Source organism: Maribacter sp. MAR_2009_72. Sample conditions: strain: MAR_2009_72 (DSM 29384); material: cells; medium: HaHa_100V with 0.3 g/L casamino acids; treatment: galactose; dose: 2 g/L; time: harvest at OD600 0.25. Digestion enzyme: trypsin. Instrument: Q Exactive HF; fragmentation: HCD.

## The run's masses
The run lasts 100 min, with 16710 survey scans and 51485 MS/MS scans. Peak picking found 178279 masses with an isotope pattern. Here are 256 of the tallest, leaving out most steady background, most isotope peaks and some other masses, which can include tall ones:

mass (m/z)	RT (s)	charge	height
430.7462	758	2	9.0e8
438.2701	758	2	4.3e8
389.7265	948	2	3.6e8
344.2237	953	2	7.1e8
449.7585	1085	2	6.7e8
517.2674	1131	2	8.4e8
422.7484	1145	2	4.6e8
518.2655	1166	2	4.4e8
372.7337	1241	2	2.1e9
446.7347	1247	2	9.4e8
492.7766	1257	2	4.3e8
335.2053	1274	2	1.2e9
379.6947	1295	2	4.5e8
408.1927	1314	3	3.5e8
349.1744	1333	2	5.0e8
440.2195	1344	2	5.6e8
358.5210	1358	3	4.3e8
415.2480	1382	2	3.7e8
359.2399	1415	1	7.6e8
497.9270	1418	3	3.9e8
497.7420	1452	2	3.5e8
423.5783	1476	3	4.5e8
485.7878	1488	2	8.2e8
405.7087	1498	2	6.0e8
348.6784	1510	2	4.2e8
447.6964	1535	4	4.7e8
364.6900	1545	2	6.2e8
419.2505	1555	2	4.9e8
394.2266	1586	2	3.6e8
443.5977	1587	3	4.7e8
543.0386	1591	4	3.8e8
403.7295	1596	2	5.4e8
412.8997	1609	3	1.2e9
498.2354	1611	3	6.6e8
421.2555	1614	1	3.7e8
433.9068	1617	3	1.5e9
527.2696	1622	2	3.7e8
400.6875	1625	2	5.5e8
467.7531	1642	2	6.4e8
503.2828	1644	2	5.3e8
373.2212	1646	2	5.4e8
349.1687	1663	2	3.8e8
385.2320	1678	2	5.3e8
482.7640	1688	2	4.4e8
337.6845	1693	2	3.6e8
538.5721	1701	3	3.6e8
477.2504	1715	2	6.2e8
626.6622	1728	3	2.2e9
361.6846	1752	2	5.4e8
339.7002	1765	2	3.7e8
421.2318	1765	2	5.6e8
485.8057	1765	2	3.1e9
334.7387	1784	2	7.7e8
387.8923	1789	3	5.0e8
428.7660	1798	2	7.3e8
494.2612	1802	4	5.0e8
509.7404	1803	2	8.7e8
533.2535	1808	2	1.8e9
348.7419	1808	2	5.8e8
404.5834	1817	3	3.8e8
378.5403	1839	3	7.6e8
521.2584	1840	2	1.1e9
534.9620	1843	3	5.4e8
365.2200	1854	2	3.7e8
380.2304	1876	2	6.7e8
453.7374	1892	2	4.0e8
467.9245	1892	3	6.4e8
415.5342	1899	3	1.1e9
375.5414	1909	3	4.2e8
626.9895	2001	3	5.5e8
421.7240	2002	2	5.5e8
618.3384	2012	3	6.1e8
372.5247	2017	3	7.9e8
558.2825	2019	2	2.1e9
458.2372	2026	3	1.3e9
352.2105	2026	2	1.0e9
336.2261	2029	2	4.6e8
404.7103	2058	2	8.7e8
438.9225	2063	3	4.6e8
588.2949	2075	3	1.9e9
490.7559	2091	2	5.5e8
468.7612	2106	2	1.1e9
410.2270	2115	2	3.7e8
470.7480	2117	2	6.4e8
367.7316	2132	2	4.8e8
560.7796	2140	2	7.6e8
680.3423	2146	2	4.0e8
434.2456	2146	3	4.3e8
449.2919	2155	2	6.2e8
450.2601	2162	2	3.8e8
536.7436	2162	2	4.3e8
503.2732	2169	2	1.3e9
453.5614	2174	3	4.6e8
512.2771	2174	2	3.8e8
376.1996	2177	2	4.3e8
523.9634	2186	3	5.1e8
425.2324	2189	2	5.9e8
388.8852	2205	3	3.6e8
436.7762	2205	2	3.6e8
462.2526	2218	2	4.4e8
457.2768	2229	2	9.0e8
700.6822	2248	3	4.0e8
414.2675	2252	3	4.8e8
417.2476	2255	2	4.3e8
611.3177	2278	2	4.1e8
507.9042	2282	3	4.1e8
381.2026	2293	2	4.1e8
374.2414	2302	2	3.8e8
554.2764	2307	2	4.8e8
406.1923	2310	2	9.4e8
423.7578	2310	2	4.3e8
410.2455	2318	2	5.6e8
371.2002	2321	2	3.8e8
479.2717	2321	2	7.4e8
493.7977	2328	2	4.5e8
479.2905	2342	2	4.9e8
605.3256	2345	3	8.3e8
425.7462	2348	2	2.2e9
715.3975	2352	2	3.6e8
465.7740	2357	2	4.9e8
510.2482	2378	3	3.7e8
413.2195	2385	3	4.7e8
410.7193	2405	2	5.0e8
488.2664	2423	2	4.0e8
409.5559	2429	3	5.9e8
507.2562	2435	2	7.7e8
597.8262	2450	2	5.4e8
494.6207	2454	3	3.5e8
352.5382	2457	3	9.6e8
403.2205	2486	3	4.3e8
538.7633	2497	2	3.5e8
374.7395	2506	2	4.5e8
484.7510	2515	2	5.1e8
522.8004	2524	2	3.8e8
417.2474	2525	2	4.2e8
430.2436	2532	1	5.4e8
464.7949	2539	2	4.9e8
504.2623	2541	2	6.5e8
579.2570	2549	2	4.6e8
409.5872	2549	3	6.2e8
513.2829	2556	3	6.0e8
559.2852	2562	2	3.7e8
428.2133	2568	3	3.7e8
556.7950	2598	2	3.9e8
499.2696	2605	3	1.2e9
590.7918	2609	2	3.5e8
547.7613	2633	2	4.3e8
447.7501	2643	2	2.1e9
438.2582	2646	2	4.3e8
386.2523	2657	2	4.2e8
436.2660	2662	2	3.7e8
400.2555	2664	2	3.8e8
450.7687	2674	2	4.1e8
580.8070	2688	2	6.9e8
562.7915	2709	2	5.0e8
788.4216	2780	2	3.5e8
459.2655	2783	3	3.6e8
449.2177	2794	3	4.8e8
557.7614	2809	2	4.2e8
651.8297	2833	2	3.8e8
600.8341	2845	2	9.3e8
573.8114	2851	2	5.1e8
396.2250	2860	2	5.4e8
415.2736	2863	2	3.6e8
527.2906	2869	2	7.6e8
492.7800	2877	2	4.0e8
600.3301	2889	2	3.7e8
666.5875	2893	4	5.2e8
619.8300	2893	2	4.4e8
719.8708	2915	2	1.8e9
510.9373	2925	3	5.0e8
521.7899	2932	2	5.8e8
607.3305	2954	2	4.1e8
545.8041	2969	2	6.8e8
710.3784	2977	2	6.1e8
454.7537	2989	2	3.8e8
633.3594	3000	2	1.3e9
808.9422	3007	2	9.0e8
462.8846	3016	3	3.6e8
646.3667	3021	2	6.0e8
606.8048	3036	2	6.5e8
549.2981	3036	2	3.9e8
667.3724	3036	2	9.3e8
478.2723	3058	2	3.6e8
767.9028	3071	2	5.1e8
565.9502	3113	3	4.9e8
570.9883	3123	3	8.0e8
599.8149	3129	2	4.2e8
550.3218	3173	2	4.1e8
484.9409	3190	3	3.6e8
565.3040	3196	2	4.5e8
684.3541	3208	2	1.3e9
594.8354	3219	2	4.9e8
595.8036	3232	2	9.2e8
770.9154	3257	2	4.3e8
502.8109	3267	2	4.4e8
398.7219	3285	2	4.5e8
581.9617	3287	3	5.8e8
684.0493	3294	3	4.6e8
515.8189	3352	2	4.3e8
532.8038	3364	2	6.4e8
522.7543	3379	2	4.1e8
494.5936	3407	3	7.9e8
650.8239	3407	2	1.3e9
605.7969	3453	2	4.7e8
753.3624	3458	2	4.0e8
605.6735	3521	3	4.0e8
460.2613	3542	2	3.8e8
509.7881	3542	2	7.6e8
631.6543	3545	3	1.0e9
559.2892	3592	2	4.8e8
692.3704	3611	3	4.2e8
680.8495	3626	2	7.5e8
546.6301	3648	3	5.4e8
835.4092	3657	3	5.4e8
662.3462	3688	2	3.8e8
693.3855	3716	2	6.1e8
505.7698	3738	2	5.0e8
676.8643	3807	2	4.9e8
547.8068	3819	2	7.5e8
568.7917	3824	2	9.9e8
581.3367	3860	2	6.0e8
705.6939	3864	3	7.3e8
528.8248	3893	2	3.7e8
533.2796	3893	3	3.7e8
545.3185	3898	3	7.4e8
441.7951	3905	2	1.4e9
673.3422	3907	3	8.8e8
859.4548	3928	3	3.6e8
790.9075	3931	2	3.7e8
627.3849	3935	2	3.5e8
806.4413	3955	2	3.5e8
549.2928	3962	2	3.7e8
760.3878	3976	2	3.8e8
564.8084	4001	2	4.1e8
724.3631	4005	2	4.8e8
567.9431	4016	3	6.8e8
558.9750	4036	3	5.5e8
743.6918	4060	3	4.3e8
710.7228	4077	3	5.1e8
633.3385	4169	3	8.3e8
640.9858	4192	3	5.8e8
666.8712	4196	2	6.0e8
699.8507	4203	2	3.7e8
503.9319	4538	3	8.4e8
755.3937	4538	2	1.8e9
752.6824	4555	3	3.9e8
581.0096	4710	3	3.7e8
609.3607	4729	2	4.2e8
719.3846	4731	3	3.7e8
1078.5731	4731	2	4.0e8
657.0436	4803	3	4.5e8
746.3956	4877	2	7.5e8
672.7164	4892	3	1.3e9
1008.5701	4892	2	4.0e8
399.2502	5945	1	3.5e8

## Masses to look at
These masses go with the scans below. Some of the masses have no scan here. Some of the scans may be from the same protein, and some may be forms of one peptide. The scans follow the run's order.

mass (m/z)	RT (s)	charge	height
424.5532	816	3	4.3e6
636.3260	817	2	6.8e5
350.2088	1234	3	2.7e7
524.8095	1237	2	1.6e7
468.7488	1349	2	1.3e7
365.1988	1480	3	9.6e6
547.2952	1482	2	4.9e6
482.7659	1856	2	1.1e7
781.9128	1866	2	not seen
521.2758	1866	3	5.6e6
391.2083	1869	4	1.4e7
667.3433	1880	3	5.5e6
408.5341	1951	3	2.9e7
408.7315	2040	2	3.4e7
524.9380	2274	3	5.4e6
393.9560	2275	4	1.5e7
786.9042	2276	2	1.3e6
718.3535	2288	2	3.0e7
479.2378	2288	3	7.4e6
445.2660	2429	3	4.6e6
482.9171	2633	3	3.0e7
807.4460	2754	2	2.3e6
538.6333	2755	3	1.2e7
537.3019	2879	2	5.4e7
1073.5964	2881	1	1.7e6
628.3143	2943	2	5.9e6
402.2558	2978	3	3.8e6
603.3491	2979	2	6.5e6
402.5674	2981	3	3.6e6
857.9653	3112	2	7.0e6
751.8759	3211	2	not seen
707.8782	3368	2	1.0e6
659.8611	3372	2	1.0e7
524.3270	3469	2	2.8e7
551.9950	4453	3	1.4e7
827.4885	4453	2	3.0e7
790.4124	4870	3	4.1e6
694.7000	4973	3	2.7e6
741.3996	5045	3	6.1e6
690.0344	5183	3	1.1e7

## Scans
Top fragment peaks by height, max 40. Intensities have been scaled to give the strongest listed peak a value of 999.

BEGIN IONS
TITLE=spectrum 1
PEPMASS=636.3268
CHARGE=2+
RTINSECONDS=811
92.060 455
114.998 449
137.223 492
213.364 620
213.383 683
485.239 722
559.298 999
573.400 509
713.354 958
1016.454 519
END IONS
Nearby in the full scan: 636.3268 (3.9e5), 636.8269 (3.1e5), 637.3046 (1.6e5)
Peak annotations: {"559.298": "y4", "485.239": "b4", "713.354": "b6"}
Sequence: VRNDLDQQQR
Probability correct: 0.60

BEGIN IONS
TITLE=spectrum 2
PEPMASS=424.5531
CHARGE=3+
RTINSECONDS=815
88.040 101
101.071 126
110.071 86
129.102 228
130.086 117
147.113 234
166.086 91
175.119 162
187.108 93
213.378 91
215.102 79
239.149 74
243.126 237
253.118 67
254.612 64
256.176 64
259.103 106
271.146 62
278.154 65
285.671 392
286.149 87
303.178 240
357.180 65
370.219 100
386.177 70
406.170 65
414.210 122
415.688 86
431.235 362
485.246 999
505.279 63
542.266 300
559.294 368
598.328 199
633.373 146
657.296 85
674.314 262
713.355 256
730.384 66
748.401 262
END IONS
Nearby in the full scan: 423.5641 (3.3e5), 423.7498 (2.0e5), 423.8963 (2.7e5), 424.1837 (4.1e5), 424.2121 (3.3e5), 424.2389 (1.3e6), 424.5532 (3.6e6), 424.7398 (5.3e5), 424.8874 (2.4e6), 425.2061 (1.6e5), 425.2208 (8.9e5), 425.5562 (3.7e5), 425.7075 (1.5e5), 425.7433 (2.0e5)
Peak annotations: {"175.119": "y1", "303.178": "y2", "431.235": "y3", "559.294": "y4", "674.314": "y5", "256.176": "b2", "370.219": "b3", "485.246": "b4", "243.126": "b4^2", "598.328": "b5", "713.355": "b6", "357.180": "b6^2", "286.149": "y2-NH3", "414.210": "y3-NH3", "542.266": "y4-NH3", "657.296": "y5-NH3", "239.149": "b2-NH3", "386.177": "int RND", "88.040": "imm D", "101.071": "imm Q"}
Sequence: VRNDLDQQQR
Probability correct: 0.99

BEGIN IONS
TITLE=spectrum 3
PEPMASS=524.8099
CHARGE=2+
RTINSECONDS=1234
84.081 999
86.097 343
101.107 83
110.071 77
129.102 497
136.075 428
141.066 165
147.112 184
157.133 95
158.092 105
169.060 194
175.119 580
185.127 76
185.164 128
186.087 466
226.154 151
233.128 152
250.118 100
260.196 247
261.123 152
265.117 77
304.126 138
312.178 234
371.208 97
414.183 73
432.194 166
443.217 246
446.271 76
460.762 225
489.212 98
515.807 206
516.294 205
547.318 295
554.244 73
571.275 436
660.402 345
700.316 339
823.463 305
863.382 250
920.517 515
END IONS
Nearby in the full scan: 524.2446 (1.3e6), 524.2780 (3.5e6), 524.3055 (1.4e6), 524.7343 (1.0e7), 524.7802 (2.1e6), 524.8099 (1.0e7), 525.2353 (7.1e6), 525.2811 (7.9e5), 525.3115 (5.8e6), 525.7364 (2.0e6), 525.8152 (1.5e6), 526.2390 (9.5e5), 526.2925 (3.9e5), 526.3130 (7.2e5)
Peak annotations: {"175.119": "y1", "446.271": "y4", "547.318": "y5", "660.402": "y6", "823.463": "y7", "920.517": "y8", "460.762": "y8^2", "226.154": "b2", "158.092": "y1-NH3", "371.208": "b3-H2O", "101.107": "a1", "515.807": "p-H2O^2", "516.294": "p-NH3^2", "233.128": "int PY-CO", "261.123": "int PY", "84.081": "imm K-NH3", "86.097": "imm L/I", "136.075": "imm Y"}
Sequence: KPYITATVR
Probability correct: 0.99

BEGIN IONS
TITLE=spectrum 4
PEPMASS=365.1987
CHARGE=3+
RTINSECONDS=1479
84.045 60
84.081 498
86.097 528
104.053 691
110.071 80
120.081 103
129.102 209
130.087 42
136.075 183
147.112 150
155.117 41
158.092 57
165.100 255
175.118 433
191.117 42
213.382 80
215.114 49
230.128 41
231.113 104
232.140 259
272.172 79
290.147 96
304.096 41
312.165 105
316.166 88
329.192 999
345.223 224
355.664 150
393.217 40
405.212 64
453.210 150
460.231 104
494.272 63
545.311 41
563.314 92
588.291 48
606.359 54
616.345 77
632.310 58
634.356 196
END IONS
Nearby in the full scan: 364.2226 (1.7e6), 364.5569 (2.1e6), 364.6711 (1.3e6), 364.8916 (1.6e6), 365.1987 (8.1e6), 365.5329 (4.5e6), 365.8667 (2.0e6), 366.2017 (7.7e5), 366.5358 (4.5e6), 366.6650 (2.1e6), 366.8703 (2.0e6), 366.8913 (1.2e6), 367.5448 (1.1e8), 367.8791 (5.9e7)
Peak annotations: {"175.118": "y1", "232.140": "y2", "329.192": "y3", "165.100": "y3^2", "460.231": "y4", "588.291": "y6", "563.314": "b5", "634.356": "b6", "158.092": "y1-NH3", "215.114": "y2-NH3", "312.165": "y3-NH3", "545.311": "b5-H2O", "616.345": "b6-H2O", "606.359": "a6", "405.212": "int YIGA", "84.081": "imm K-NH3", "86.097": "imm L/I", "104.053": "imm M", "136.075": "imm Y"}
Sequence: KTYIGAMPGR
Probability correct: 0.99

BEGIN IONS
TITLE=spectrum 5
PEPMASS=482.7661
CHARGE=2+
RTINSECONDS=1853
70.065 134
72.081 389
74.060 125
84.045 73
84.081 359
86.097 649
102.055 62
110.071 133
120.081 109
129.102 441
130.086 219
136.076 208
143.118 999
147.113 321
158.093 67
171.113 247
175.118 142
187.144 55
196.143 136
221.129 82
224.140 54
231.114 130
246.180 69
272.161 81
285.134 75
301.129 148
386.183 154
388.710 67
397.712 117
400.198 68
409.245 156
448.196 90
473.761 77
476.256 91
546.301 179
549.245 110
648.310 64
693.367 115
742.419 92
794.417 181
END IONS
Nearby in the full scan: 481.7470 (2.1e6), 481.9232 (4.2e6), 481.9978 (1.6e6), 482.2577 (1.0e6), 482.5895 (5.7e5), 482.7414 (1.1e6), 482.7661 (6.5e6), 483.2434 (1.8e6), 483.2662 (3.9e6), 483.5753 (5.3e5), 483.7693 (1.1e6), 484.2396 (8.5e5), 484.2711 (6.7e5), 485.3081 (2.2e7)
Peak annotations: {"147.113": "y1", "246.180": "y2", "409.245": "y3", "546.301": "y4", "693.367": "y5", "794.417": "y6", "397.712": "y6^2", "171.113": "b2", "272.161": "b3", "129.102": "y1-H2O", "130.086": "y1-NH3", "388.710": "y6-H2O^2", "143.118": "a2", "473.761": "p-H2O^2", "285.134": "int FH", "301.129": "int HY", "386.183": "int TFH", "400.198": "int HYV", "448.196": "int FHY", "549.245": "int TFHY", "72.081": "imm V", "74.060": "imm T", "84.081": "imm K-NH3", "86.097": "imm L/I", "110.071": "imm H", "120.081": "imm F", "136.076": "imm Y"}
Sequence: GLTFHYVK
Probability correct: 0.99

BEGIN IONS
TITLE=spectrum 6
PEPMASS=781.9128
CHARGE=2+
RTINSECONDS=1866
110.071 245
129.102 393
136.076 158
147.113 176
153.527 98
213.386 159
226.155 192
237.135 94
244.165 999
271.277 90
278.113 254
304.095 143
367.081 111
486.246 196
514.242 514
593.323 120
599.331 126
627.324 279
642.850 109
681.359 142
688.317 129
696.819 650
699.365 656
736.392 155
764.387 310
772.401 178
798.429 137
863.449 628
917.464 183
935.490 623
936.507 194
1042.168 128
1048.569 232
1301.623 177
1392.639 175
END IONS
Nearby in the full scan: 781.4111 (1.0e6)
Peak annotations: {"147.113": "y1", "244.165": "y2", "699.365": "y7", "798.429": "y8", "935.490": "y9", "1048.569": "y10", "593.323": "y11^2", "642.850": "y12^2", "278.113": "b2", "514.242": "b4", "627.324": "b5", "764.387": "b6", "863.449": "b7", "129.102": "y1-H2O", "226.155": "y2-H2O", "681.359": "y7-H2O", "1301.623": "b12-NH3", "486.246": "a4", "599.331": "a5", "772.401": "p-H2O^2", "237.135": "int VH", "110.071": "imm H", "136.076": "imm Y"}
Sequence: YNVHIHVPEGATPK via the M+1 peak
Probability correct: 0.99

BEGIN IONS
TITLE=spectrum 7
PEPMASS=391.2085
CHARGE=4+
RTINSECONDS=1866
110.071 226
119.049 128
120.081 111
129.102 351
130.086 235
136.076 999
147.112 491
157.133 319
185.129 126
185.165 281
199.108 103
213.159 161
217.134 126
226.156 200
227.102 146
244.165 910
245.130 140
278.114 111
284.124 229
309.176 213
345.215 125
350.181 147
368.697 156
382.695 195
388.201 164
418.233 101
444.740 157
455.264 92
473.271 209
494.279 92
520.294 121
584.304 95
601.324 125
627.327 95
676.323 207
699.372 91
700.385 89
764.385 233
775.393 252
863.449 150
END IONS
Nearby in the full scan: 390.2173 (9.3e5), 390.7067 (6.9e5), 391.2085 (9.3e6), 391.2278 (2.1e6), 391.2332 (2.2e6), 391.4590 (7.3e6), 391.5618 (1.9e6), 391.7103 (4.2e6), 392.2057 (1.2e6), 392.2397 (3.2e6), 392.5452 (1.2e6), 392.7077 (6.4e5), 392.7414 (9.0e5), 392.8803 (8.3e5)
Peak annotations: {"147.112": "y1", "244.165": "y2", "345.215": "y3", "473.271": "y5", "699.372": "y7", "350.181": "y7^2", "278.114": "b2", "627.327": "b5", "764.385": "b6", "382.695": "b6^2", "863.449": "b7", "129.102": "y1-H2O", "130.086": "y1-NH3", "226.156": "y2-H2O", "455.264": "y5-H2O", "584.304": "y6-H2O", "199.108": "int TP", "227.102": "int PE", "284.124": "int PEG", "110.071": "imm H", "136.076": "imm Y"}
Sequence: YNVHIHVPEGATPK
Probability correct: 0.99

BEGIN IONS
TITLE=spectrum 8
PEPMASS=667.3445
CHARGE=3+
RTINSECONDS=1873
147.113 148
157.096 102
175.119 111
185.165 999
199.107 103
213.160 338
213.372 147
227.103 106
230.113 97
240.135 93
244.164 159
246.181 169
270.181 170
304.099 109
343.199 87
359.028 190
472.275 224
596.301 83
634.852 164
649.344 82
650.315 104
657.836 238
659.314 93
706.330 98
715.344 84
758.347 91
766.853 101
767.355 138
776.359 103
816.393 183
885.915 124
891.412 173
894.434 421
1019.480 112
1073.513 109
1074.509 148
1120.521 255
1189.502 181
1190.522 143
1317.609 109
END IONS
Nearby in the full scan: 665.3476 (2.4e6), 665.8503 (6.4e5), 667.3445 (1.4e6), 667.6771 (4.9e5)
Peak annotations: none made
Sequence: unidentified

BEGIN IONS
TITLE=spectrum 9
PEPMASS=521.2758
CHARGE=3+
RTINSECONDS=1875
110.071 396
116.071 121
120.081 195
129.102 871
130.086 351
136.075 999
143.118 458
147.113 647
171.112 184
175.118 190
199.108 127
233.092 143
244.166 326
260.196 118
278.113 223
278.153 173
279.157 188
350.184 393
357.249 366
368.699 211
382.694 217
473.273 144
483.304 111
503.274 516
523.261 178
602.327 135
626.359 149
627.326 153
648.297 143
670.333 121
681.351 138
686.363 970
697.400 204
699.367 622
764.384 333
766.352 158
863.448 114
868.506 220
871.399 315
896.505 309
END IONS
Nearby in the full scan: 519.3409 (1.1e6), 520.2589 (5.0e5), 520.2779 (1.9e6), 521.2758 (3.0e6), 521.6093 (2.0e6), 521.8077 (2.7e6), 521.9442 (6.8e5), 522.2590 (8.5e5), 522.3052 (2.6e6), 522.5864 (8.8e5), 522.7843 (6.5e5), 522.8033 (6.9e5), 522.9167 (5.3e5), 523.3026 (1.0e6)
Same neutral mass as scan 7, in a different charge state and at about the same time. Recurring here: scan 7's b6, b6^2, b7, y1, y2, y5, y7 and y7^2.
Peak annotations: {"147.113": "y1", "244.166": "y2", "473.273": "y5", "699.367": "y7", "350.184": "y7^2", "278.113": "b2", "627.326": "b5", "764.384": "b6", "382.694": "b6^2", "863.448": "b7", "129.102": "y1-H2O", "130.086": "y1-NH3", "681.351": "y7-H2O", "171.112": "int TP-CO", "199.108": "int TP", "110.071": "imm H", "136.075": "imm Y"}
Sequence: YNVHIHVPEGATPK
Probability correct: 0.99

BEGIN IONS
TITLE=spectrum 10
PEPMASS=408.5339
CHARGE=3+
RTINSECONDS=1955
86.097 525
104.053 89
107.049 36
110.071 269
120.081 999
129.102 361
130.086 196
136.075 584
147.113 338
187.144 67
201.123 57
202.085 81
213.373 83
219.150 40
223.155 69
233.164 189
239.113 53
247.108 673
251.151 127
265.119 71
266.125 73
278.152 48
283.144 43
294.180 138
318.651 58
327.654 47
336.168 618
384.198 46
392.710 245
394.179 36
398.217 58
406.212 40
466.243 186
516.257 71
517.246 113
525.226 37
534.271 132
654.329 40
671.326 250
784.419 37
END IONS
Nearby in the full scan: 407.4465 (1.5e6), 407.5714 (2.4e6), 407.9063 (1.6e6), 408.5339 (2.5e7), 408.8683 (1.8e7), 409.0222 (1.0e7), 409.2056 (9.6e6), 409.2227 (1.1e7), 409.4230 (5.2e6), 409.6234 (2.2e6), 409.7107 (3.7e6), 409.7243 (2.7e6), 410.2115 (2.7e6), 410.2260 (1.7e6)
Peak annotations: {"147.113": "y1", "278.152": "y2", "406.212": "y3", "534.271": "y4", "671.326": "y5", "336.168": "y5^2", "784.419": "y6", "392.710": "y6^2", "466.243": "y7^2", "129.102": "y1-H2O", "130.086": "y1-NH3", "516.257": "y4-H2O", "517.246": "y4-NH3", "327.654": "y5-NH3^2", "384.198": "y6-NH3^2", "265.119": "a2", "223.155": "int LH-CO", "251.151": "int LH", "266.125": "int HQ", "398.217": "int FLH", "525.226": "int HQQM", "86.097": "imm L/I", "104.053": "imm M", "110.071": "imm H", "120.081": "imm F", "136.075": "imm Y"}
Sequence: EYFLHQQMK
Probability correct: 0.99

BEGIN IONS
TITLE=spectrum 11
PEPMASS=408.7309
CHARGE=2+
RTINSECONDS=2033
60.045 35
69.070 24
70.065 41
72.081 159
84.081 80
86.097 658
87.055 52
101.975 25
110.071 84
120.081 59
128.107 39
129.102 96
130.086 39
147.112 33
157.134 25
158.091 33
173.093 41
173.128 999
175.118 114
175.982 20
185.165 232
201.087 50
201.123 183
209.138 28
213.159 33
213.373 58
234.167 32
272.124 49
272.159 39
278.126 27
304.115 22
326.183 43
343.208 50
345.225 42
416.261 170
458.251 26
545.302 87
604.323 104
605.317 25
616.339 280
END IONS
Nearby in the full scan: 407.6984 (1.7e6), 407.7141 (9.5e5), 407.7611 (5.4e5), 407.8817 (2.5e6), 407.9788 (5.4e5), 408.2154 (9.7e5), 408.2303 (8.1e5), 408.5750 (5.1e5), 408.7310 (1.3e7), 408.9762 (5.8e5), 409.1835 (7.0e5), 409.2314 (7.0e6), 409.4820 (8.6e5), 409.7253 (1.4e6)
Peak annotations: {"175.118": "y1", "345.225": "y3", "416.261": "y4", "545.302": "y5", "616.339": "y6", "201.123": "b2", "272.159": "b3", "158.091": "y1-NH3", "60.045": "a1", "173.128": "a2", "173.093": "int AE-CO", "201.087": "int AE", "272.124": "int AEA", "86.097": "imm L/I"}
Sequence: SIAEALGR
Probability correct: 0.99

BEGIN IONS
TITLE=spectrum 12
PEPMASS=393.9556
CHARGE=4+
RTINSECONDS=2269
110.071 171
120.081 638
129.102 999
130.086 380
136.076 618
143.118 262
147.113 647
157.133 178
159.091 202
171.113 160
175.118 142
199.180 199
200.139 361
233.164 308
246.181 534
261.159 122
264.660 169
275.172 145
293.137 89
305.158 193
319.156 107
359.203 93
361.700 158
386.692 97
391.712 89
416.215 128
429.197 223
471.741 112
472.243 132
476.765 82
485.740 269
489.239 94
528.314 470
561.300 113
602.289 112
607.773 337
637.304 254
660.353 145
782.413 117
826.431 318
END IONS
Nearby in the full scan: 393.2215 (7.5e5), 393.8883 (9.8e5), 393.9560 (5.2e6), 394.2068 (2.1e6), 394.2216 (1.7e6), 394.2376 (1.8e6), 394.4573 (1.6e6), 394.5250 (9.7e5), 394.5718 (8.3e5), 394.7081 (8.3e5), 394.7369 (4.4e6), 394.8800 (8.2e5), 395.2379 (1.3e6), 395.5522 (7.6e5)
Peak annotations: {"147.113": "y1", "246.181": "y2", "660.353": "y6", "305.158": "b7^3", "485.740": "b8^2", "129.102": "y1-H2O", "130.086": "y1-NH3", "472.243": "y4-H2O", "471.741": "y8-H2O^2", "199.180": "a2", "110.071": "imm H", "136.076": "imm Y"}
Sequence: ILDRDHYGLEDVK
Probability correct: 0.90

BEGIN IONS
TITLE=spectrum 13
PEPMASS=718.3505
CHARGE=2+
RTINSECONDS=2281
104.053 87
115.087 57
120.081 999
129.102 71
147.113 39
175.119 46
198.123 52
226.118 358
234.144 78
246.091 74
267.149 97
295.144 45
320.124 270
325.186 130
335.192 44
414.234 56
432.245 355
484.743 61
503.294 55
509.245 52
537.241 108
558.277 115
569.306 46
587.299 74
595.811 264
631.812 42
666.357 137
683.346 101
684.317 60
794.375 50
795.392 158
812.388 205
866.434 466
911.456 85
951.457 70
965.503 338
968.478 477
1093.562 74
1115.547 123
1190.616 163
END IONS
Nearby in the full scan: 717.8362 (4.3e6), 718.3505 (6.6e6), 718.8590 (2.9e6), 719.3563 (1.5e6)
Peak annotations: {"175.119": "y1", "503.294": "y4", "666.357": "y5", "795.392": "y6", "866.434": "y7", "965.503": "y8", "1093.562": "y9", "1190.616": "y10", "595.811": "y10^2", "246.091": "b2", "587.299": "y10-NH3^2", "325.186": "int PQV", "104.053": "imm M"}
Sequence: MNPQVAEYSIQR
Probability correct: 0.99

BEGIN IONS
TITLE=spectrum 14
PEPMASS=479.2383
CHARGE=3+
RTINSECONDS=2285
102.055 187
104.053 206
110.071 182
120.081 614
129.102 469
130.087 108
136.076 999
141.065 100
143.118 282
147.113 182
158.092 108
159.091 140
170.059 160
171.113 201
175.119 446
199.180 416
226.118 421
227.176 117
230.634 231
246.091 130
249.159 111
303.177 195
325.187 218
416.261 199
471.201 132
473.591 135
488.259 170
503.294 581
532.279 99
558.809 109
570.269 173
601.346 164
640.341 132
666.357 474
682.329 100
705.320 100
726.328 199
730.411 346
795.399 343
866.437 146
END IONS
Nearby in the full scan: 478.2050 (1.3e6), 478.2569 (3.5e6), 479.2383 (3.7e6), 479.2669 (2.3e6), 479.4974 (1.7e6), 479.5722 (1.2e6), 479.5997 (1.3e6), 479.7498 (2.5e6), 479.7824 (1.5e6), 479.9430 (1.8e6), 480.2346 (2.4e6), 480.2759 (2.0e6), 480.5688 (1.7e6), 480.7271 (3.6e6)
The same neutral mass as scan 13, at another charge and at about the same time. Shared peaks include scan 13's b2, y1, y4, y5, y6 and y7.
Peak annotations: {"175.119": "y1", "303.177": "y2", "416.261": "y3", "503.294": "y4", "666.357": "y5", "795.399": "y6", "866.437": "y7", "246.091": "b2", "471.201": "b4", "570.269": "b5", "158.092": "y1-NH3", "143.118": "int VA-CO", "171.113": "int VA", "226.118": "int PQ", "325.187": "int PQV", "102.055": "imm E", "104.053": "imm M", "136.076": "imm Y"}
Sequence: MNPQVAEYSIQR
Probability correct: 0.99

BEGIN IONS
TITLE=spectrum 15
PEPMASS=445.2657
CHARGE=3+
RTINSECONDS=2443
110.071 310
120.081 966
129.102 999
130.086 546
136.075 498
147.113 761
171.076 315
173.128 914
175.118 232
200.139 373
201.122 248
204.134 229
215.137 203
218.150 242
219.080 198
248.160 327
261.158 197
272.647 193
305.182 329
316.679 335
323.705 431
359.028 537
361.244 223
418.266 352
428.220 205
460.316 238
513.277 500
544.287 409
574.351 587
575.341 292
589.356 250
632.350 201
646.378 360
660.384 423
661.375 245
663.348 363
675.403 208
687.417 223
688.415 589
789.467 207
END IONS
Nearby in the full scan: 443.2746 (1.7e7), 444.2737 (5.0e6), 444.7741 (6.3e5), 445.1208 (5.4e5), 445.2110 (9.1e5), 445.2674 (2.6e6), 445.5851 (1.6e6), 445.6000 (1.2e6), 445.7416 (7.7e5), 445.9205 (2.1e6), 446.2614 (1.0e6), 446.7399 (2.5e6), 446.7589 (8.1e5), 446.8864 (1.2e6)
Peak annotations: {"147.113": "y1", "248.160": "y2", "361.244": "y3", "460.316": "y4", "589.356": "y5", "129.102": "y1-H2O", "130.086": "y1-NH3", "544.287": "b4-NH3", "272.647": "b4-NH3^2", "120.081": "imm F"}
Sequence: KRFEIAEVLTK
Probability correct: 0.98
Looks chimeric with: IRNEFTGVLTGK (3+), giving y2 204.134, y3 305.182, y4 418.266, b4 513.277, y6 574.351, y7 675.403

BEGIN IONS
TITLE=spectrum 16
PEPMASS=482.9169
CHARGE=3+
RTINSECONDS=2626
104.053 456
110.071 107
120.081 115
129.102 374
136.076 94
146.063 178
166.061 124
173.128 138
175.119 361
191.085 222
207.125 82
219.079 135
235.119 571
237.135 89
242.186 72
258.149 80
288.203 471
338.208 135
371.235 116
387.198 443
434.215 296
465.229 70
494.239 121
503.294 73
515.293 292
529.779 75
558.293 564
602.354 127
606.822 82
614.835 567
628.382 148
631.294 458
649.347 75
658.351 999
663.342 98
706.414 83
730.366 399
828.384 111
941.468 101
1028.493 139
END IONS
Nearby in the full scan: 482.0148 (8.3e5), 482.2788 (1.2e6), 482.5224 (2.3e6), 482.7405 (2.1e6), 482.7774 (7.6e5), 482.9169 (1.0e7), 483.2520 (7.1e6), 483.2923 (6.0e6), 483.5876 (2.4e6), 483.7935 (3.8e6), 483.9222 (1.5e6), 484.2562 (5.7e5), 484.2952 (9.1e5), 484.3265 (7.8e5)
Peak annotations: {"175.119": "y1", "288.203": "y2", "529.779": "y9^2", "558.293": "y10^2", "614.835": "y11^2", "658.351": "y12^2", "219.079": "b2", "649.347": "y12-H2O^2", "191.085": "a2", "104.053": "imm M"}
Sequence: MSLGGLRDEAEIR
Probability correct: 0.99

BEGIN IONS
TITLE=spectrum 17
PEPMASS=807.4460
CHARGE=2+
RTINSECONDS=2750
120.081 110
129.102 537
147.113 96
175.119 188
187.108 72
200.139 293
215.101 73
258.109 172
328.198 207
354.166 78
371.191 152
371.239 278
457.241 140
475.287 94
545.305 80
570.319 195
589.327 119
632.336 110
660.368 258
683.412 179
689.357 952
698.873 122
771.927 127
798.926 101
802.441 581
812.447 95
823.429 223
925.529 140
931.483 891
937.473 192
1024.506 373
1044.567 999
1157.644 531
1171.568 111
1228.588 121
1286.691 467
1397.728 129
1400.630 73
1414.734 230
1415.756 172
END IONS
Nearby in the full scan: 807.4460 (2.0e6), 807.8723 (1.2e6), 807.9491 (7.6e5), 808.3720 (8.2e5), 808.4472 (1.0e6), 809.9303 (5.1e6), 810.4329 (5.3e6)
Peak annotations: {"175.119": "y1", "545.305": "y4", "632.336": "y5", "689.357": "y6", "802.441": "y7", "931.483": "y8", "1044.567": "y9", "1157.644": "y10", "1286.691": "y11", "771.927": "y13^2", "200.139": "b2", "328.198": "b3", "457.241": "b4", "570.319": "b5", "683.412": "b6", "812.447": "b7", "925.529": "b8", "1397.728": "y12-NH3", "698.873": "y12-H2O^2", "798.926": "p-NH3^2", "258.109": "int QE", "371.191": "int QEL"}
Sequence: AKQELLEIGSLQER
Probability correct: 0.99

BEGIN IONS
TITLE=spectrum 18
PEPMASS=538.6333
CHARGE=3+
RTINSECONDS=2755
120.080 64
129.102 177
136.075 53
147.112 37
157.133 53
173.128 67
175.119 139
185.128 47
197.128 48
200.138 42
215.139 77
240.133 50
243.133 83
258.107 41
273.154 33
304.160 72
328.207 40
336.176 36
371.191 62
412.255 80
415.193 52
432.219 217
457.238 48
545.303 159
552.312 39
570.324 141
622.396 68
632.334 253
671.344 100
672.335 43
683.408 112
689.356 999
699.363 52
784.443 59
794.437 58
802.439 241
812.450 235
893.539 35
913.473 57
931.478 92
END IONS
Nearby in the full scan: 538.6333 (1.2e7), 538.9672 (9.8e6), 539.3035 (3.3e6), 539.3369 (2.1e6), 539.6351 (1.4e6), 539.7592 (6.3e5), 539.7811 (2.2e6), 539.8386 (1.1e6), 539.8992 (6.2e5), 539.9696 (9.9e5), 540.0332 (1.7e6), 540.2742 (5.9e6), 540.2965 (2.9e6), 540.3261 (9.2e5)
The same neutral mass as scan 17, in a different charge state and at about the same time. Shared peaks include scan 17's b6, b7, y1, y4, y5, y6, y7 and y8.
Peak annotations: {"175.119": "y1", "304.160": "y2", "432.219": "y3", "545.303": "y4", "273.154": "y4^2", "632.334": "y5", "689.356": "y6", "802.439": "y7", "931.478": "y8", "200.138": "b2", "457.238": "b4", "570.324": "b5", "683.408": "b6", "812.450": "b7", "415.193": "y3-NH3", "671.344": "y6-H2O", "672.335": "y6-NH3", "336.176": "y6-H2O^2", "913.473": "y8-H2O", "699.363": "y12-NH3^2", "552.312": "b5-H2O", "794.437": "b7-H2O", "215.139": "int EL-CO", "243.133": "int EL", "258.107": "int QE", "371.191": "int QEL"}
Sequence: AKQELLEIGSLQER
Probability correct: 0.98

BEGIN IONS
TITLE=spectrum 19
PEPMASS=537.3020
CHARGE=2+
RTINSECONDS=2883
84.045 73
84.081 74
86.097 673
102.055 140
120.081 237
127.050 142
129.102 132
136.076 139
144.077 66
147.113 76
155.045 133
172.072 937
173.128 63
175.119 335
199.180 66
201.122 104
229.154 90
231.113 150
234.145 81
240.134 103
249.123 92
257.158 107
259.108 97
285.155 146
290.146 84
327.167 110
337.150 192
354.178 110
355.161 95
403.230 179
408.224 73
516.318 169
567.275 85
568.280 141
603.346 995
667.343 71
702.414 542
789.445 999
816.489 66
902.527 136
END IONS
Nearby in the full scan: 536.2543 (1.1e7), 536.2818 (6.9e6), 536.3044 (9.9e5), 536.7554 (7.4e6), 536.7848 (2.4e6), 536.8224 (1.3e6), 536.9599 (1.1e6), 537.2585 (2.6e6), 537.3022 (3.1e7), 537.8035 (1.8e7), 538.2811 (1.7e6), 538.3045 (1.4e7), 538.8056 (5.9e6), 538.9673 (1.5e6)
Peak annotations: {"147.113": "y1", "702.414": "y7", "789.445": "y8", "902.527": "y9", "172.072": "b2", "285.155": "b3", "129.102": "y1-H2O", "155.045": "b2-NH3", "354.178": "b4-H2O", "355.161": "b4-NH3", "144.077": "a2", "257.158": "a3", "173.128": "int LS-CO", "201.122": "int LS", "84.081": "imm K-NH3", "86.097": "imm L/I"}
Sequence: GNLSITGNLGK
Probability correct: 0.85

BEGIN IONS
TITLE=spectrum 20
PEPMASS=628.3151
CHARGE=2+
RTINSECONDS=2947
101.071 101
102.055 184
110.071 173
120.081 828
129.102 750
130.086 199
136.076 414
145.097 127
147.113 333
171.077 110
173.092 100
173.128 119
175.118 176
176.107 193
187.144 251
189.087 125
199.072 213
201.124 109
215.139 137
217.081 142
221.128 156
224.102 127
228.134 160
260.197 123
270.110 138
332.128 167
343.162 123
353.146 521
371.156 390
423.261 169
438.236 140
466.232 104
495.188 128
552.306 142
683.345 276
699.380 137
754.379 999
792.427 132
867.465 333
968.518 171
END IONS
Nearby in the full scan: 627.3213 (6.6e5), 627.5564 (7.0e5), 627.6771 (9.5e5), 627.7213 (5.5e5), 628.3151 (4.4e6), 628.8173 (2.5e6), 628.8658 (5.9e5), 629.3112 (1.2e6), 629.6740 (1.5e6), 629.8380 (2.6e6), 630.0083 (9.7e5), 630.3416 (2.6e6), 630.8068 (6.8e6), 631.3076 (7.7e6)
Peak annotations: {"147.113": "y1", "260.197": "y2", "423.261": "y3", "552.306": "y4", "683.345": "y5", "754.379": "y6", "867.465": "y7", "968.518": "y8", "217.081": "b2", "129.102": "y1-H2O", "130.086": "y1-NH3", "199.072": "b2-H2O", "270.110": "b3-H2O", "371.156": "b4-H2O", "102.055": "a1", "189.087": "a2", "145.097": "int AT-CO", "173.092": "int AT", "187.144": "int TI-CO", "215.139": "int TI", "332.128": "int AME", "495.188": "int AMEY", "136.076": "imm Y"}
Sequence: ESATIAMEYIK
Probability correct: 0.99

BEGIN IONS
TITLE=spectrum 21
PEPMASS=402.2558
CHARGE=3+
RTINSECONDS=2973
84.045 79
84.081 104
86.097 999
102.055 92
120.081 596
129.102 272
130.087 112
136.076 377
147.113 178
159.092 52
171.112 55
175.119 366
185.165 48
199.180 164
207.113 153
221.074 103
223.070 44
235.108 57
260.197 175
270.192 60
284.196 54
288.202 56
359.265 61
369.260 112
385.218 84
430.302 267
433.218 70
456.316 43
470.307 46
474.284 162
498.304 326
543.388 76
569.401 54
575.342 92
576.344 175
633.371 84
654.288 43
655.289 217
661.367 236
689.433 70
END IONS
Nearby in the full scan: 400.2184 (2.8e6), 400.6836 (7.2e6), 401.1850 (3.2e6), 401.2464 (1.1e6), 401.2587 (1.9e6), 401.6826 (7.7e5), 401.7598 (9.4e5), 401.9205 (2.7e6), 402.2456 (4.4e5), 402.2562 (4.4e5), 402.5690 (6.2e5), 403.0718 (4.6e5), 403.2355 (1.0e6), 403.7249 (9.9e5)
Peak annotations: {"147.113": "y1", "260.197": "y2", "359.265": "y3", "430.302": "y4", "543.388": "y5", "270.192": "b2", "369.260": "b3", "498.304": "b4", "661.367": "b5", "129.102": "y1-H2O", "130.087": "y1-NH3", "470.307": "a4", "633.371": "a5", "171.112": "int AV", "284.196": "int LAV", "84.045": "imm E-H2O", "84.081": "imm K-NH3", "86.097": "imm L/I", "102.055": "imm E", "136.076": "imm Y"}
Sequence: RIVEYLAVLK via the M+1 peak
Probability correct: 0.99

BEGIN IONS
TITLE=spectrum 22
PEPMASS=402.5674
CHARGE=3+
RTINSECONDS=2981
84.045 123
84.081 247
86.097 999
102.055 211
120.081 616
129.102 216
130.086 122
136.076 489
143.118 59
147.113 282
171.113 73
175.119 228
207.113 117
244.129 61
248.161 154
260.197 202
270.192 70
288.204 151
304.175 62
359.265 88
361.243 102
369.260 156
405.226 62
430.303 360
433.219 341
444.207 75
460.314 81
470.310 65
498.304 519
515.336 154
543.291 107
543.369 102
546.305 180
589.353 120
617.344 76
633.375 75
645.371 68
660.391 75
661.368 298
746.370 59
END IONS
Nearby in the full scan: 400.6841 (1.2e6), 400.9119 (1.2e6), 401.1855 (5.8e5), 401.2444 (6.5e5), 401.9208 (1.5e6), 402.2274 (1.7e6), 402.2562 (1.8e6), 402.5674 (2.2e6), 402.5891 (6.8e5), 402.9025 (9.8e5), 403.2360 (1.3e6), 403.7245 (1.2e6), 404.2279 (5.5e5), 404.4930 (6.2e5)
Relative to scan 15, this peptide measures about 128.09 Da lighter. The peaks in common include scan 15's y1, y2, y3, y4 and y5.
Peak annotations: {"147.113": "y1", "248.161": "y2", "361.243": "y3", "460.314": "y4", "589.353": "y5", "660.391": "y6", "304.175": "b2", "433.219": "b3", "546.305": "b4", "617.344": "b5", "746.370": "b6", "129.102": "y1-H2O", "130.086": "y1-NH3", "405.226": "a3", "84.045": "imm E-H2O", "84.081": "imm K-NH3", "86.097": "imm L/I", "102.055": "imm E", "120.081": "imm F"}
Sequence: RFEIAEVLTK
Probability correct: 0.99

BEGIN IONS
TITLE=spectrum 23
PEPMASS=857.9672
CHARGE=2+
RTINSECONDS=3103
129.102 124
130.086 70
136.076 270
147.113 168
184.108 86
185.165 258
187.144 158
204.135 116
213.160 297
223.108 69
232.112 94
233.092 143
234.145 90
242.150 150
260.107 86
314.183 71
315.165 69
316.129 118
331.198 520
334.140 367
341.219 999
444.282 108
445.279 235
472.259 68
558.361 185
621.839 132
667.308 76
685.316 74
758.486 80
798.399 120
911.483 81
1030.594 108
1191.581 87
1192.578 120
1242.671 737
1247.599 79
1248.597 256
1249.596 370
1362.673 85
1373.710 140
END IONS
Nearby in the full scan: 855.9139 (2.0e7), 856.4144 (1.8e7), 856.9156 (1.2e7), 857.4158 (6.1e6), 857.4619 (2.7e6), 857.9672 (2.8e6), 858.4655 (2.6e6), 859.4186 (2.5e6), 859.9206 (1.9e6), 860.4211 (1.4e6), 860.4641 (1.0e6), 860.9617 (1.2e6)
Peak annotations: {"147.113": "y1", "204.135": "y2", "445.279": "y4", "558.361": "y5", "1030.594": "y10", "1242.671": "y12", "621.839": "y12^2", "1373.710": "y13", "213.160": "b2", "341.219": "b3", "472.259": "b4", "129.102": "y1-H2O", "130.086": "y1-NH3", "314.183": "y3-H2O", "315.165": "y3-NH3", "667.308": "b6-NH3", "185.165": "a2", "232.112": "int QM-CO", "242.150": "int LQ", "260.107": "int QM"}
Sequence: VLQMPDGNTTVIIQGK via the M+1 peak
Probability correct: 0.99

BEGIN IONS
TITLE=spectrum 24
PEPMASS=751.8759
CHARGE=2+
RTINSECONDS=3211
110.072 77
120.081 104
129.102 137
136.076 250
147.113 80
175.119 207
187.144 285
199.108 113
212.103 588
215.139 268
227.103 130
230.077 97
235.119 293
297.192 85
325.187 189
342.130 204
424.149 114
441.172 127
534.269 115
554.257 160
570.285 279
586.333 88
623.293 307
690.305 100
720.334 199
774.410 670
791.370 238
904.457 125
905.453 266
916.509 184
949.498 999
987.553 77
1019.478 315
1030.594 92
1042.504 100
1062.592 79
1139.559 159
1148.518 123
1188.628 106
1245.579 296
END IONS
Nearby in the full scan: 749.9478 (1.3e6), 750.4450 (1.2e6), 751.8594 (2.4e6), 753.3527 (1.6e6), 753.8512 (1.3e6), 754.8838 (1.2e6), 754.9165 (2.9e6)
Peak annotations: {"147.113": "y1", "949.498": "y9", "230.077": "b2", "441.172": "b4", "554.257": "b5", "129.102": "y1-H2O", "424.149": "b4-NH3", "720.334": "b7-H2O", "325.187": "int PNI", "120.081": "imm F"}
Sequence: DNPNIPSEASFAIK
Probability correct: 0.90

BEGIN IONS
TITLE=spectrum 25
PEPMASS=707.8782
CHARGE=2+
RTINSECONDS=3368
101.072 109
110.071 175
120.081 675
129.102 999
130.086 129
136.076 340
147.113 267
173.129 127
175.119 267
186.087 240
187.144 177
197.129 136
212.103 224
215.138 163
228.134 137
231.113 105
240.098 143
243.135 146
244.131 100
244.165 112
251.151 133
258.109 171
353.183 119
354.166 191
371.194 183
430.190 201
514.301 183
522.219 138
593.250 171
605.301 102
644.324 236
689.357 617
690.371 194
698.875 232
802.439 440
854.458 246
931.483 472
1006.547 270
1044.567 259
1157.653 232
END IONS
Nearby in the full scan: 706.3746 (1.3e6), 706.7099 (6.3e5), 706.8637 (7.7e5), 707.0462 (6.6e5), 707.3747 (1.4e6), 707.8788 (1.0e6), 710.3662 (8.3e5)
Compared with scan 17, this peptide measures about 199.14 Da lighter. The peaks in common include that scan's y1, y6, y7, y8, y9 and y10. Shifted by that mass: scan 17's b4 to 258.109 (b2 here).
Peak annotations: {"175.119": "y1", "689.357": "y6", "802.439": "y7", "931.483": "y8", "1044.567": "y9", "1157.653": "y10", "258.109": "b2", "371.194": "b3", "240.098": "b2-H2O", "353.183": "b3-H2O", "354.166": "b3-NH3", "101.072": "a1", "698.875": "p-H2O^2"}
Sequence: QELLEIGSLQER
Probability correct: 0.99

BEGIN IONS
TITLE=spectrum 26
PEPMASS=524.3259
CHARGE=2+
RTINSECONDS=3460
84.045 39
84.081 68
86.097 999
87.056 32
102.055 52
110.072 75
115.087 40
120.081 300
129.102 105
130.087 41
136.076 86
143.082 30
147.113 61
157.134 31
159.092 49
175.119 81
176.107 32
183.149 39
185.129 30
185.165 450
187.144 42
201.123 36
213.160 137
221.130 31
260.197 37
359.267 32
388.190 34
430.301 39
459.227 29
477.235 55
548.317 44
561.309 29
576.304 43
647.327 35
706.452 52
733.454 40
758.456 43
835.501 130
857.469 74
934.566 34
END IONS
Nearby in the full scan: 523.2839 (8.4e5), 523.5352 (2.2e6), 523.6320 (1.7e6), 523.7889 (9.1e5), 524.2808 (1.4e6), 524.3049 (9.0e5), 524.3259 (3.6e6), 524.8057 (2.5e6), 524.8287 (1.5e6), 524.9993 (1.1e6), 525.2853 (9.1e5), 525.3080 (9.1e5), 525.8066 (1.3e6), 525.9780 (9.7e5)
Peak annotations: {"147.113": "y1", "260.197": "y2", "359.267": "y3", "430.301": "y4", "706.452": "y6", "835.501": "y7", "934.566": "y8", "213.160": "b2", "129.102": "y1-H2O", "130.087": "y1-NH3", "185.165": "a2", "157.134": "int LA-CO", "185.129": "int LA", "477.235": "int EYLA", "84.045": "imm E-H2O", "84.081": "imm K-NH3", "86.097": "imm L/I", "102.055": "imm E", "136.076": "imm Y"}
Sequence: IVEYLAVLK
Probability correct: 0.99

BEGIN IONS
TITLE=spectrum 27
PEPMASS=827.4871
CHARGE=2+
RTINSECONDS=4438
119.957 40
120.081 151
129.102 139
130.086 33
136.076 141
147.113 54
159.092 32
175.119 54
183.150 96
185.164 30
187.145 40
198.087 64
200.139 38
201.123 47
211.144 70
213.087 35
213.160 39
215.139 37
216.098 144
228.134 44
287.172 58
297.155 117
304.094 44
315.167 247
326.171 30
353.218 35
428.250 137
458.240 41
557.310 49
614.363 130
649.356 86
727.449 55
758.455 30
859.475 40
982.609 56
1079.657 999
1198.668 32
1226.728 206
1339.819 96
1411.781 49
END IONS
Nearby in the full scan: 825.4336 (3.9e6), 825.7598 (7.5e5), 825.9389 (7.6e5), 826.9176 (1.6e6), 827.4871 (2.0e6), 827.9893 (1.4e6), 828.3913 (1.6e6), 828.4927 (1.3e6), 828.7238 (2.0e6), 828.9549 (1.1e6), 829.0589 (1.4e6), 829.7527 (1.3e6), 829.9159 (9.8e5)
Peak annotations: {"175.119": "y1", "614.363": "y6", "727.449": "y7", "982.609": "y10", "1079.657": "y11", "1226.728": "y12", "1339.819": "y13", "216.098": "b2", "315.167": "b3", "428.250": "b4", "198.087": "b2-H2O", "297.155": "b3-H2O", "557.310": "b5-H2O", "287.172": "a3", "183.150": "int IP-CO", "185.164": "int VL-CO", "187.145": "int IT-CO", "201.123": "int TV", "211.144": "int IP", "213.160": "int VL", "215.139": "int IT", "353.218": "int PGVV", "120.081": "imm F"}
Sequence: NTVLFPGVVIPITAGR
Probability correct: 0.99

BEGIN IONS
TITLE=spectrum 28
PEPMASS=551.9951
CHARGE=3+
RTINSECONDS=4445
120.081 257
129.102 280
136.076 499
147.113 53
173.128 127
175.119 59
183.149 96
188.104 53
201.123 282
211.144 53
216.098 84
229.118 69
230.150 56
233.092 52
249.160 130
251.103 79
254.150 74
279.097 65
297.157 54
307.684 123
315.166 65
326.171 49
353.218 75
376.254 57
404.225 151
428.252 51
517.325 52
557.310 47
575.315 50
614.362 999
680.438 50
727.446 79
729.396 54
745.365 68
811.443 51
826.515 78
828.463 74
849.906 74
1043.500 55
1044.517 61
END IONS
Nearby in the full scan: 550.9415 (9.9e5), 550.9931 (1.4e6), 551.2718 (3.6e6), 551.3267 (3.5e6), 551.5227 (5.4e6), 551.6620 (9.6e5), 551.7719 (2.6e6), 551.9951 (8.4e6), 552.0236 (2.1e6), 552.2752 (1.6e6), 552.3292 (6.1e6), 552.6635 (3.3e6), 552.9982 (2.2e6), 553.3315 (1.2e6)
Same neutral mass as scan 27, at another charge and at about the same time. Recurring here: that scan's b2, b3, b4, y1, y6 and y7.
Peak annotations: {"175.119": "y1", "404.225": "y4", "614.362": "y6", "307.684": "y6^2", "727.446": "y7", "826.515": "y8", "216.098": "b2", "315.166": "b3", "428.252": "b4", "575.315": "b5", "729.396": "b7", "828.463": "b8", "297.157": "b3-H2O", "557.310": "b5-H2O", "188.104": "a2", "173.128": "int TV-CO", "183.149": "int IP-CO", "201.123": "int TV", "211.144": "int IP", "254.150": "int PGV", "353.218": "int PGVV", "120.081": "imm F"}
Sequence: NTVLFPGVVIPITAGR
Probability correct: 0.99

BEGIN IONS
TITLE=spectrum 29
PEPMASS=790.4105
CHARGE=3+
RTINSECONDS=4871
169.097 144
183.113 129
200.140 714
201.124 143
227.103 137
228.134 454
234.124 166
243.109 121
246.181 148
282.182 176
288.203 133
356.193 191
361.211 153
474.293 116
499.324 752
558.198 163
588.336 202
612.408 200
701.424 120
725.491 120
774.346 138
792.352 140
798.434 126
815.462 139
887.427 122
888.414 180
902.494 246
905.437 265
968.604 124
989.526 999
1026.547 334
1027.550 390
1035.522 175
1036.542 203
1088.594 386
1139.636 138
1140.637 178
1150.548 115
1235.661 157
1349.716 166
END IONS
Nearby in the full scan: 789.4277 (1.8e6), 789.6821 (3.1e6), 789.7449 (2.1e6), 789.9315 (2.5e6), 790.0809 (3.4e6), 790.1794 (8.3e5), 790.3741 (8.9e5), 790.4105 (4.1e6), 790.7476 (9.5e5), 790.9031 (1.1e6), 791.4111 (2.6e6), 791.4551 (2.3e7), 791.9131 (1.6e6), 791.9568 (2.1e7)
Peak annotations: {"246.181": "y2", "361.211": "y3", "474.293": "y4", "588.336": "y5", "701.424": "y6", "815.462": "y7", "902.494": "y8", "989.526": "y9", "1088.594": "y10", "1235.661": "y11", "1349.716": "y12", "228.134": "b2", "356.193": "b3", "792.352": "b7", "905.437": "b8", "798.434": "y7-NH3", "774.346": "b7-H2O", "887.427": "b8-H2O", "888.414": "b8-NH3", "200.140": "a2"}
Sequence: NIQSDSFLINFVSSNLNLDVK via the M+2 peak
Probability correct: 0.95

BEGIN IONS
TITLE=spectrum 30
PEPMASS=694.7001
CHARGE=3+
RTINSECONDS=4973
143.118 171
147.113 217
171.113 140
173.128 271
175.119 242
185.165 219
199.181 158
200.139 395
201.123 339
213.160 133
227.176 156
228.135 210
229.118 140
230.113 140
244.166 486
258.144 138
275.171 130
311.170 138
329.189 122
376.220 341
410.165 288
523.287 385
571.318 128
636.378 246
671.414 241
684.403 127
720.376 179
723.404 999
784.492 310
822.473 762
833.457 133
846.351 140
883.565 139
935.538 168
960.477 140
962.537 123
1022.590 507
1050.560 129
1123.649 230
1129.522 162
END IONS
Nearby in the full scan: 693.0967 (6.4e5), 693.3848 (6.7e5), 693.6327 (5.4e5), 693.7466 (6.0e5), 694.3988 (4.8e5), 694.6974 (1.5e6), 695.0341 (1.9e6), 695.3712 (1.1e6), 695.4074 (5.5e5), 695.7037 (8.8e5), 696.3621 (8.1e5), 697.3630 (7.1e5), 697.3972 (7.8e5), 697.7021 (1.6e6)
Peak annotations: {"147.113": "y1", "275.171": "y2", "376.220": "y3", "523.287": "y4", "636.378": "y5", "723.404": "y6", "822.473": "y7", "1022.590": "y9", "258.144": "y2-NH3", "410.165": "b5-H2O", "1129.522": "b12-H2O", "143.118": "int GI-CO", "171.113": "int GI", "173.128": "int SL-CO", "185.165": "int LV-CO", "201.123": "int SL", "213.160": "int LV", "230.113": "int TQ"}
Sequence: DGPSAGITM[+15.9949]LTSLVSLFTQK
Probability correct: 0.99

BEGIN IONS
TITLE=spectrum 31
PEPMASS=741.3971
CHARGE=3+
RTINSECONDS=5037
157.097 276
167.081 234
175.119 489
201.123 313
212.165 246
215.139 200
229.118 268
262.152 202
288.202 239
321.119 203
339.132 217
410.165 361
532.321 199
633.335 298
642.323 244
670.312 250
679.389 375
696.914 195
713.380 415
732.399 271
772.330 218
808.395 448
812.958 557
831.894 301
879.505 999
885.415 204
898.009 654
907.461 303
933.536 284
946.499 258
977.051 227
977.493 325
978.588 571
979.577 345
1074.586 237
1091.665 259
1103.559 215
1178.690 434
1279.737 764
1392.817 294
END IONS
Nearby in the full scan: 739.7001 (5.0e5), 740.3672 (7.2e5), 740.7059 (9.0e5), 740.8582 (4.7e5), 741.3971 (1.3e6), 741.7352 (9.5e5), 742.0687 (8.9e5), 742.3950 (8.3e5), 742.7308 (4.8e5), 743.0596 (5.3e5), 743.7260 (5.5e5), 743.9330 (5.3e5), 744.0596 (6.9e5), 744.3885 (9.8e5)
Peak annotations: {"175.119": "y1", "532.321": "y4", "679.389": "y5", "879.505": "y7", "1091.665": "y9", "1178.690": "y10", "1279.737": "y11", "1392.817": "y12", "696.914": "y12^2", "812.958": "y14^2", "898.009": "y16^2", "933.536": "y17^2", "977.051": "y18^2", "339.132": "b4-H2O", "410.165": "b5-H2O", "201.123": "int SL", "215.139": "int IT"}
Sequence: DGPSAGITMLTSLVSLFTQKR
Probability correct: 0.99

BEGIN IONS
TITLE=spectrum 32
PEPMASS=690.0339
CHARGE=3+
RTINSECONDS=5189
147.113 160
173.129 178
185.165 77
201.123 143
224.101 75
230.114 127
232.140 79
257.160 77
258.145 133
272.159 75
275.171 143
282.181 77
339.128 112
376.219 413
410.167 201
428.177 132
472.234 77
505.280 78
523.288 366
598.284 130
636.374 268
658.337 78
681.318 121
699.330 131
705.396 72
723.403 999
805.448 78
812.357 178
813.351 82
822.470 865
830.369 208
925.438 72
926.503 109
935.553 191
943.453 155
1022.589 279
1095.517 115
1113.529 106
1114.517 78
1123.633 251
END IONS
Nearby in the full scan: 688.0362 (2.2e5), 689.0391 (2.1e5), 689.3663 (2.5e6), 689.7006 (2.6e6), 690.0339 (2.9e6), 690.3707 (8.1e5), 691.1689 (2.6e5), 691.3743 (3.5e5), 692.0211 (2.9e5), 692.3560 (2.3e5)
Peak annotations: {"147.113": "y1", "275.171": "y2", "376.219": "y3", "523.288": "y4", "636.374": "y5", "723.403": "y6", "822.470": "y7", "935.553": "y8", "1022.589": "y9", "1123.633": "y10", "428.177": "b5", "598.284": "b7", "699.330": "b8", "830.369": "b9", "943.453": "b10", "257.160": "y2-H2O", "258.145": "y2-NH3", "505.280": "y4-H2O", "705.396": "y6-H2O", "805.448": "y7-NH3", "339.128": "b4-H2O", "410.167": "b5-H2O", "681.318": "b8-H2O", "812.357": "b9-H2O", "925.438": "b10-H2O", "1113.529": "b12-H2O", "173.129": "int SL-CO", "201.123": "int SL", "230.114": "int TQ", "272.159": "int GIT"}
Sequence: DGPSAGITMLTSLVSLFTQK via the M+2 peak
Probability correct: 0.99

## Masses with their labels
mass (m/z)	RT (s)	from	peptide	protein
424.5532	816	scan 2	VRNDLDQQQR	lon
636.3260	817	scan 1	VRNDLDQQQR (uncertain)	lon, if the peptide is right
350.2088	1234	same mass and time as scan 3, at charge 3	KPYITATVR	lon
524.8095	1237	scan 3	KPYITATVR	lon
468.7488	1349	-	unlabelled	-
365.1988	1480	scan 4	KTYIGAMPGR	lon
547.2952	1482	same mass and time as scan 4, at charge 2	KTYIGAMPGR	lon
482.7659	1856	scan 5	GLTFHYVK	lon
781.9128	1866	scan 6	YNVHIHVPEGATPK via the M+1 peak	lon
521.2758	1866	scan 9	YNVHIHVPEGATPK	lon
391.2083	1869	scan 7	YNVHIHVPEGATPK	lon
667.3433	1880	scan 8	unlabelled	-
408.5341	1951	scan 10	EYFLHQQMK	lon
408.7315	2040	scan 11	SIAEALGR	lon
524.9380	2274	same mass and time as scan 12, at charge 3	ILDRDHYGLEDVK	lon
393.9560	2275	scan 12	ILDRDHYGLEDVK	lon
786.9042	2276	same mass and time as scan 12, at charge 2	ILDRDHYGLEDVK	lon
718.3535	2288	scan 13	MNPQVAEYSIQR	lon
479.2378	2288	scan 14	MNPQVAEYSIQR	lon
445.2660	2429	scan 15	KRFEIAEVLTK	lon
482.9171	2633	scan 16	MSLGGLRDEAEIR	lon
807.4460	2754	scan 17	AKQELLEIGSLQER	lon
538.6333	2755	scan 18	AKQELLEIGSLQER	lon
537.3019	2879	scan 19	GNLSITGNLGK	a variant or close relative of lon
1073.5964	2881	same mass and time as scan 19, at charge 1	GNLSITGNLGK	a variant or close relative of lon
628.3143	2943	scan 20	ESATIAMEYIK	lon
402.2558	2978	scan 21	RIVEYLAVLK via the M+1 peak	lon
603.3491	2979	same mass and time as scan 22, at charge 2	RFEIAEVLTK	lon
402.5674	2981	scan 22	RFEIAEVLTK	lon
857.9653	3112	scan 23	VLQMPDGNTTVIIQGK via the M+1 peak	lon
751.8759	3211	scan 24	DNPNIPSEASFAIK	lon
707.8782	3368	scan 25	QELLEIGSLQER	lon
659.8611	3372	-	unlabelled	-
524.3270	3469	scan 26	IVEYLAVLK	lon
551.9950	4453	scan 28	NTVLFPGVVIPITAGR	lon
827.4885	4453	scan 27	NTVLFPGVVIPITAGR	lon
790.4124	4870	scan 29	NIQSDSFLINFVSSNLNLDVK via the M+2 peak	lon
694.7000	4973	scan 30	DGPSAGITM[+15.9949]LTSLVSLFTQK	lon
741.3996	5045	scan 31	DGPSAGITMLTSLVSLFTQKR	lon
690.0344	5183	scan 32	DGPSAGITMLTSLVSLFTQK via the M+2 peak	lon

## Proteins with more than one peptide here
- Scans 2, 3, 4, 5, 6, 7, 9, 10, 11, 12, 13, 14, 15, 16, 17, 18, 19, 20, 21, 22, 23, 24, 25, 26, 27, 28, 29, 30, 31 and 32: 24 peptides of Lon protease (lon, A0A1H4J3V7, Maribacter dokdonensis) or of its close relatives. Scan 1 may belong here too.